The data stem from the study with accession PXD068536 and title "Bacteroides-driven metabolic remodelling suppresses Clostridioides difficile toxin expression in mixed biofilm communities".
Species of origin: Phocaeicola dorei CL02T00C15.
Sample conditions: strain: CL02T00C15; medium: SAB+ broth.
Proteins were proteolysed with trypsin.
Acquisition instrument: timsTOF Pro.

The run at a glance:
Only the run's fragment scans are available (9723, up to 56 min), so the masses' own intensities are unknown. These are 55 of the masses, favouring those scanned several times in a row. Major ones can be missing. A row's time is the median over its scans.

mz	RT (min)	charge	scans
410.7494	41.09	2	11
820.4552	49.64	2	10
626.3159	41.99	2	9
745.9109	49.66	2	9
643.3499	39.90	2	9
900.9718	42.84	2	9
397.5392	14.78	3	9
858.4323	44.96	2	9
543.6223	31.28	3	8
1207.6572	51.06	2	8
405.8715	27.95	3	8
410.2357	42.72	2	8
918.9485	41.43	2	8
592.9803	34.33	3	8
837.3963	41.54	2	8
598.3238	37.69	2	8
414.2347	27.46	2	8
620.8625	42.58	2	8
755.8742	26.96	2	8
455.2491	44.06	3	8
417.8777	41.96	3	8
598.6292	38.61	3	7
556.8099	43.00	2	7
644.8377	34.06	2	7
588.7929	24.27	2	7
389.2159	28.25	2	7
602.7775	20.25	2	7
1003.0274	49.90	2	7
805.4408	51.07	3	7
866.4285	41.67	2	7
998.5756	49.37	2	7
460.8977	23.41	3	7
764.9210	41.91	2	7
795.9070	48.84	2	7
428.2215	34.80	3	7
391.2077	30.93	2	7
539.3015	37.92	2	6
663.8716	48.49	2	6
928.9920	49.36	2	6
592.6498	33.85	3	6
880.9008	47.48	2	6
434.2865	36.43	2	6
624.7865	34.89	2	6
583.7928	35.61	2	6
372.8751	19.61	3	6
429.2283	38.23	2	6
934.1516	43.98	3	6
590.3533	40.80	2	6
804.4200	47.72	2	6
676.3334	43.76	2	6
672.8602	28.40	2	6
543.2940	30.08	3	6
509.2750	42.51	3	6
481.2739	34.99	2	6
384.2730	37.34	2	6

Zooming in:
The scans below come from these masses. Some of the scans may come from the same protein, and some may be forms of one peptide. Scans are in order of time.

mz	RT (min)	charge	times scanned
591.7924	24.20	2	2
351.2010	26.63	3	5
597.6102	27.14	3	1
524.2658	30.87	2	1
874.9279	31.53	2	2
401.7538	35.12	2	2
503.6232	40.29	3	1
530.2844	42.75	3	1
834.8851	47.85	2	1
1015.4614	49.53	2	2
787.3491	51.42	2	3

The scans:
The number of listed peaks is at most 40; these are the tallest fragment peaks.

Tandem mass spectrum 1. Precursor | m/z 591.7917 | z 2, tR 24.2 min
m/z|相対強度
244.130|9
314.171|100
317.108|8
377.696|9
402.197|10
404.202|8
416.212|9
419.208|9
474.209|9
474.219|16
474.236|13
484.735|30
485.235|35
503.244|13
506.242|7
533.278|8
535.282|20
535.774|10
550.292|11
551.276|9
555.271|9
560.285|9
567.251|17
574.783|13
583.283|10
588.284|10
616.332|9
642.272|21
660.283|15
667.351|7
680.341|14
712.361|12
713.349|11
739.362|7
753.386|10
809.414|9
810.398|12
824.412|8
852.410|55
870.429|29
Putative peptide: GSGDIHISPDGK (prob. 0.90)
Peak annotations: 485.235 [y5-H2O], 567.251 [b6], 680.341 [b7], 503.244 [y5], 753.386 [y7], 616.332 [y6], 416.212 [y4], 317.108 [b4]

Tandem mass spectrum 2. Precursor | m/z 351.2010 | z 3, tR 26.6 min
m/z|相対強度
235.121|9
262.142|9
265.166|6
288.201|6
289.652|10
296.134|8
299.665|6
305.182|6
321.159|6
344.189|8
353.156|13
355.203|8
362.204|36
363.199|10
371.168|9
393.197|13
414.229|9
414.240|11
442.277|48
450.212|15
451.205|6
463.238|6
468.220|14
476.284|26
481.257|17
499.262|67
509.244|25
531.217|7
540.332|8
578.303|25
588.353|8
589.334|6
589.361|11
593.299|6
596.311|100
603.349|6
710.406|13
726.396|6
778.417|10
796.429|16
Putative peptide: GVVSLPHGTGK (prob. 0.99)
Peak annotations: 596.311 [y6], 499.262 [y5], 362.204 [y4], 578.303 [y6-H2O], 796.429 [y8], 450.212 [internal-PHGTG], 353.156 [internal-HGTG], 289.652 [y6-H2O^2+], 778.417 [y8-H2O], 235.121 [internal-PH], 355.203 [y7^2+], 296.134 [internal-HGT], 344.189 [y4-H2O], 305.182 [y3]

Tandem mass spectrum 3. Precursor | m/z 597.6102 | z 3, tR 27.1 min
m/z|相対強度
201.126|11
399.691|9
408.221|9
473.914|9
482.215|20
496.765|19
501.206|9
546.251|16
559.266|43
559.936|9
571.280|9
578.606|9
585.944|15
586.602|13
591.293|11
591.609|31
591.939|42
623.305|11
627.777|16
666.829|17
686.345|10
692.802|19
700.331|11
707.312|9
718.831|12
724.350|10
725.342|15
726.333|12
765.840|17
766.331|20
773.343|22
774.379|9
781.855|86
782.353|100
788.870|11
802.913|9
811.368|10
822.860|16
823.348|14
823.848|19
Putative peptide: DLDDNRPHQYEFNK (prob. 0.99)
Peak annotations: 782.353 [y12^2+ iso1], 781.855 [y12^2+], 559.266 [y13^3+], 591.939 [precursor-NH3^3+], 591.609 [precursor-H2O^3+], 773.343 [y12-NH3^2+], 482.215 [b8^2+], 666.829 [y10^2+], 765.840 [b12^2+], 627.777 [b10^2+], 546.251 [b9^2+], 822.860 [b13^2+], 201.126 [a2], 700.331 [y5], 724.350 [y11^2+], 811.368 [y6-NH3], 501.206 [internal-DDNR], 408.221 [y3]

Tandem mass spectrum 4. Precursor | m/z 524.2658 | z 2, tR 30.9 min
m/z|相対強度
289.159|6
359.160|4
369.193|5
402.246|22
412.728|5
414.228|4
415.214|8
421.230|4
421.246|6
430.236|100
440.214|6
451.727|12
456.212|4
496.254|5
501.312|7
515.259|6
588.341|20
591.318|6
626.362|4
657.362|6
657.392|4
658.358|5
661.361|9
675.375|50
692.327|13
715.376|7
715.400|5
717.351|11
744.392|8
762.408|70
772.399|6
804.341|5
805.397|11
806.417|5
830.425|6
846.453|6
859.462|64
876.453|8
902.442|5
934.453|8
Putative peptide: GMPSSSVLGGR (prob. 0.99)
Peak annotations: 430.236 [y9^2+], 762.408 [y8], 859.462 [y9], 675.375 [y7], 402.246 [y4], 588.341 [y6], 744.392 [y8-H2O], 501.312 [y5], 289.159 [y3], 515.259 [precursor-H2O^2+], 657.362 [y7-H2O], 658.358 [y7-NH3], 421.230 [y9-H2O^2+]

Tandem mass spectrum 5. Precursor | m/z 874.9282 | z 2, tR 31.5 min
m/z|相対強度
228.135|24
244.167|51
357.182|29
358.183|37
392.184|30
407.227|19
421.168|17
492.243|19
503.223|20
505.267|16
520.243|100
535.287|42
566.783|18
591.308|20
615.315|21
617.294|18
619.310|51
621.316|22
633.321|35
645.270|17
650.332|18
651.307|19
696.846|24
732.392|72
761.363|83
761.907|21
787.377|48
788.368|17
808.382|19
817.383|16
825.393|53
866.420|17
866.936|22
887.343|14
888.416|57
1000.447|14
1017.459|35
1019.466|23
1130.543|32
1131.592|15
Putative peptide: VQEYVIETHDQYPK (prob. 0.99)
Peak annotations: 520.243 [b4], 761.363 [y12^2+], 732.392 [b6], 888.416 [y7], 825.393 [y13^2+], 619.310 [b5], 244.167 [y2], 787.377 [y6], 535.287 [y4], 1017.459 [y8], 1130.543 [y9], 392.184 [internal-EYV], 357.182 [b3], 696.846 [y11^2+], 228.135 [b2], 615.315 [y10^2+], 503.223 [b4-NH3], 407.227 [y3], 492.243 [a4], 866.420 [precursor-NH3^2+], 505.267 [internal-EYVI], 1000.447 [y8-NH3]

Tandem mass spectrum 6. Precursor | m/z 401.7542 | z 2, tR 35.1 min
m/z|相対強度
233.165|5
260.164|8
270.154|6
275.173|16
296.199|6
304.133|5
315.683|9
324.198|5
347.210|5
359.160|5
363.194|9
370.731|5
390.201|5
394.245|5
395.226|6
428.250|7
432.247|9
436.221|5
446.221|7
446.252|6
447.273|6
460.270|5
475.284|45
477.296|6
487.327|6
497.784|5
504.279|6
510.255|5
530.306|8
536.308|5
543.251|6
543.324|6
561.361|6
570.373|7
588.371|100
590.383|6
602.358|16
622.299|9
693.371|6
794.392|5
Putative peptide: no reliable match

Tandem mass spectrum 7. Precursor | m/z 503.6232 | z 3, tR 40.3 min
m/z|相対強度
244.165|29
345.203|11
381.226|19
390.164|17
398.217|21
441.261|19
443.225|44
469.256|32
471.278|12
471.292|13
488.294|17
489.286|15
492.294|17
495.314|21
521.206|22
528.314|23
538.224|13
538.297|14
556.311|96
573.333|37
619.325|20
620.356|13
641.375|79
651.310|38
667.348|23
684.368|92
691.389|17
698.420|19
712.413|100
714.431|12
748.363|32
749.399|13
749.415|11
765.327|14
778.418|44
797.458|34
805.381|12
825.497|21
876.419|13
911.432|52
Putative peptide: KGAEGLQIAFLHPK (prob. 0.99)
Peak annotations: 712.413 [y6], 556.311 [b6], 684.368 [b7], 641.375 [y5], 443.225 [b5], 797.458 [b8], 469.256 [internal-AFLH], 244.165 [y2], 528.314 [a6], 667.348 [b7-NH3], 825.497 [y7], 398.217 [internal-FLH], 381.226 [y3], 538.297 [b6-H2O]

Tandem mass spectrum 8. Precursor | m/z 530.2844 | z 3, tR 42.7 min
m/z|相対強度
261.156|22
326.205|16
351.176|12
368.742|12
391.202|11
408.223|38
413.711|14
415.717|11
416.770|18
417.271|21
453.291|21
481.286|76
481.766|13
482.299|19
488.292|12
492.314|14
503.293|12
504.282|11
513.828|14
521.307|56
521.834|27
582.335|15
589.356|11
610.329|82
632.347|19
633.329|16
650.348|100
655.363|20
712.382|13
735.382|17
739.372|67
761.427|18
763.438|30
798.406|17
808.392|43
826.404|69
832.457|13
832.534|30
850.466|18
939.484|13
Putative peptide: NRPIEESLELFNK (prob. 0.99)
Peak annotations: 650.348 [y5], 610.329 [b5], 481.286 [b4], 826.404 [b7], 739.372 [b6], 521.307 [y4], 808.392 [b7-H2O], 408.223 [y3], 763.438 [y6], 261.156 [y2], 453.291 [a4], 850.466 [y7], 798.406 [a7], 633.329 [y5-NH3], 582.335 [a5], 939.484 [b8], 832.457 [y7-H2O], 351.176 [b3-NH3], 503.293 [y4-H2O], 504.282 [y4-NH3]

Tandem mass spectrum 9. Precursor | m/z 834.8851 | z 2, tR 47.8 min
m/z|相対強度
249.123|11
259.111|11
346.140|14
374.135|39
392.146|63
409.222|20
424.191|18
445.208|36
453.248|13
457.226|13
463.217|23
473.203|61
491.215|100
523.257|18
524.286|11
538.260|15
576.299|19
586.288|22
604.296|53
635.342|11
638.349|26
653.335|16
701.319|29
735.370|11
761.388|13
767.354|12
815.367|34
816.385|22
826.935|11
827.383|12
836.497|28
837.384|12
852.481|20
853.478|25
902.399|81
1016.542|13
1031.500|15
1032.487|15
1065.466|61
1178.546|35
Putative peptide: EFDVLYSNYEFSR (prob. 0.99)
Peak annotations: 491.215 [b4], 902.399 [y7], 392.146 [b3], 1065.466 [y8], 473.203 [b4-H2O], 604.296 [b5], 374.135 [b3-H2O], 1178.546 [y9], 815.367 [y6], 701.319 [y5], 463.217 [a4], 586.288 [b5-H2O], 409.222 [y3], 576.299 [a5], 538.260 [y4], 767.354 [b6], 259.111 [b2-H2O], 249.123 [a2]

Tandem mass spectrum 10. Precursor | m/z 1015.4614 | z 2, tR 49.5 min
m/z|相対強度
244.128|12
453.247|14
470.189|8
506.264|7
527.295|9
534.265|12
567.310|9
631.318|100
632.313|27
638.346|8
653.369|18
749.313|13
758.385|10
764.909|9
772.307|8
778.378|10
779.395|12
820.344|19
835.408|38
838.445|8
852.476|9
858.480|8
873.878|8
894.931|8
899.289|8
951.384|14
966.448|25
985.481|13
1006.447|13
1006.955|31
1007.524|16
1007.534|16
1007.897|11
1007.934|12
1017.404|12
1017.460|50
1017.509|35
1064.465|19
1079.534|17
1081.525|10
Putative peptide: GINEGDYAMIMGFPGSTNR (prob. 0.90)
Peak annotations: 631.318 [y6], 835.408 [y8], 1006.955 [precursor-NH3^2+], 966.448 [y9], 820.344 [b8], 1064.465 [b10], 1079.534 [y10], 951.384 [b9], 749.313 [b7], 1006.447 [precursor-H2O^2+], 534.265 [y5], 778.378 [y7]

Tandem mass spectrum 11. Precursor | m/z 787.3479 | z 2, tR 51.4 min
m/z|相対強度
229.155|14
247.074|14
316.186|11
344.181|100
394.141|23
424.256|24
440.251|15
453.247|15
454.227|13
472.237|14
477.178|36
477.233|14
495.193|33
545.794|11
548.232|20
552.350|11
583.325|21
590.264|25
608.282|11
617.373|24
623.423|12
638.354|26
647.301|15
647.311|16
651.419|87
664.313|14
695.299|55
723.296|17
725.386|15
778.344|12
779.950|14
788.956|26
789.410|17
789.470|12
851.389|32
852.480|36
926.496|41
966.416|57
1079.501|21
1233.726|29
Putative peptide: DMFTIDGVFDEER (prob. 0.99)
Peak annotations: 966.416 [y8], 695.299 [y5], 477.178 [b4-H2O], 495.193 [b4], 851.389 [y7], 590.264 [b5-H2O], 394.141 [b3], 1079.501 [y9], 548.232 [y4], 723.296 [b6], 247.074 [b2], 477.233 [internal-FTID], 664.313 [y11^2+], 778.344 [precursor-H2O^2+]

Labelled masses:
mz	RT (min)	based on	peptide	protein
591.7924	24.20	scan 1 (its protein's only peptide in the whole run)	GSGDIHISPDGK	Lactonase family protein (A0AAX2R0C4) (rests on one peptide)
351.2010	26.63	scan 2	GVVSLPHGTGK	rplA
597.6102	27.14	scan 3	DLDDNRPHQYEFNK	Glutamine--tRNA ligase (A0A5C6KRP1)
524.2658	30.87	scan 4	GMPSSSVLGGR	Type VI secretion system needle protein Hcp (A0A076IVQ2)
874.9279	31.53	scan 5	VQEYVIETHDQYPK	DUF3127 domain-containing protein (A0A076ISE6)
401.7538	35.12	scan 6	unlabelled	-
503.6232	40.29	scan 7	KGAEGLQIAFLHPK	mce
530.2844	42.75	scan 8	NRPIEESLELFNK	Glutamine--tRNA ligase (A0A5C6KRP1)
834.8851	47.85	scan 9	EFDVLYSNYEFSR	Type VI secretion system needle protein Hcp (A0A076IVQ2)
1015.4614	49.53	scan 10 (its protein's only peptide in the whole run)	GINEGDYAMIMGFPGSTNR	Dipeptidyl-peptidase (A0AB35C4M2) (rests on one peptide)
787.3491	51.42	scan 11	DMFTIDGVFDEER	Peptidyl-prolyl cis-trans isomerase (A0A5C6LL87)

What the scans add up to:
- Scans 3 and 8: 2 peptides of Glutamine--tRNA ligase (FSA04_07415, A0A5C6KRP1). These scans cover residues 154-166 and 259-272 of its 579 residues.
- Scans 4 and 9: 2 peptides of Type VI secretion system needle protein Hcp (DWW04_19300, A0A076IVQ2). These scans cover residues 13-25 and 31-41 of its 131 residues.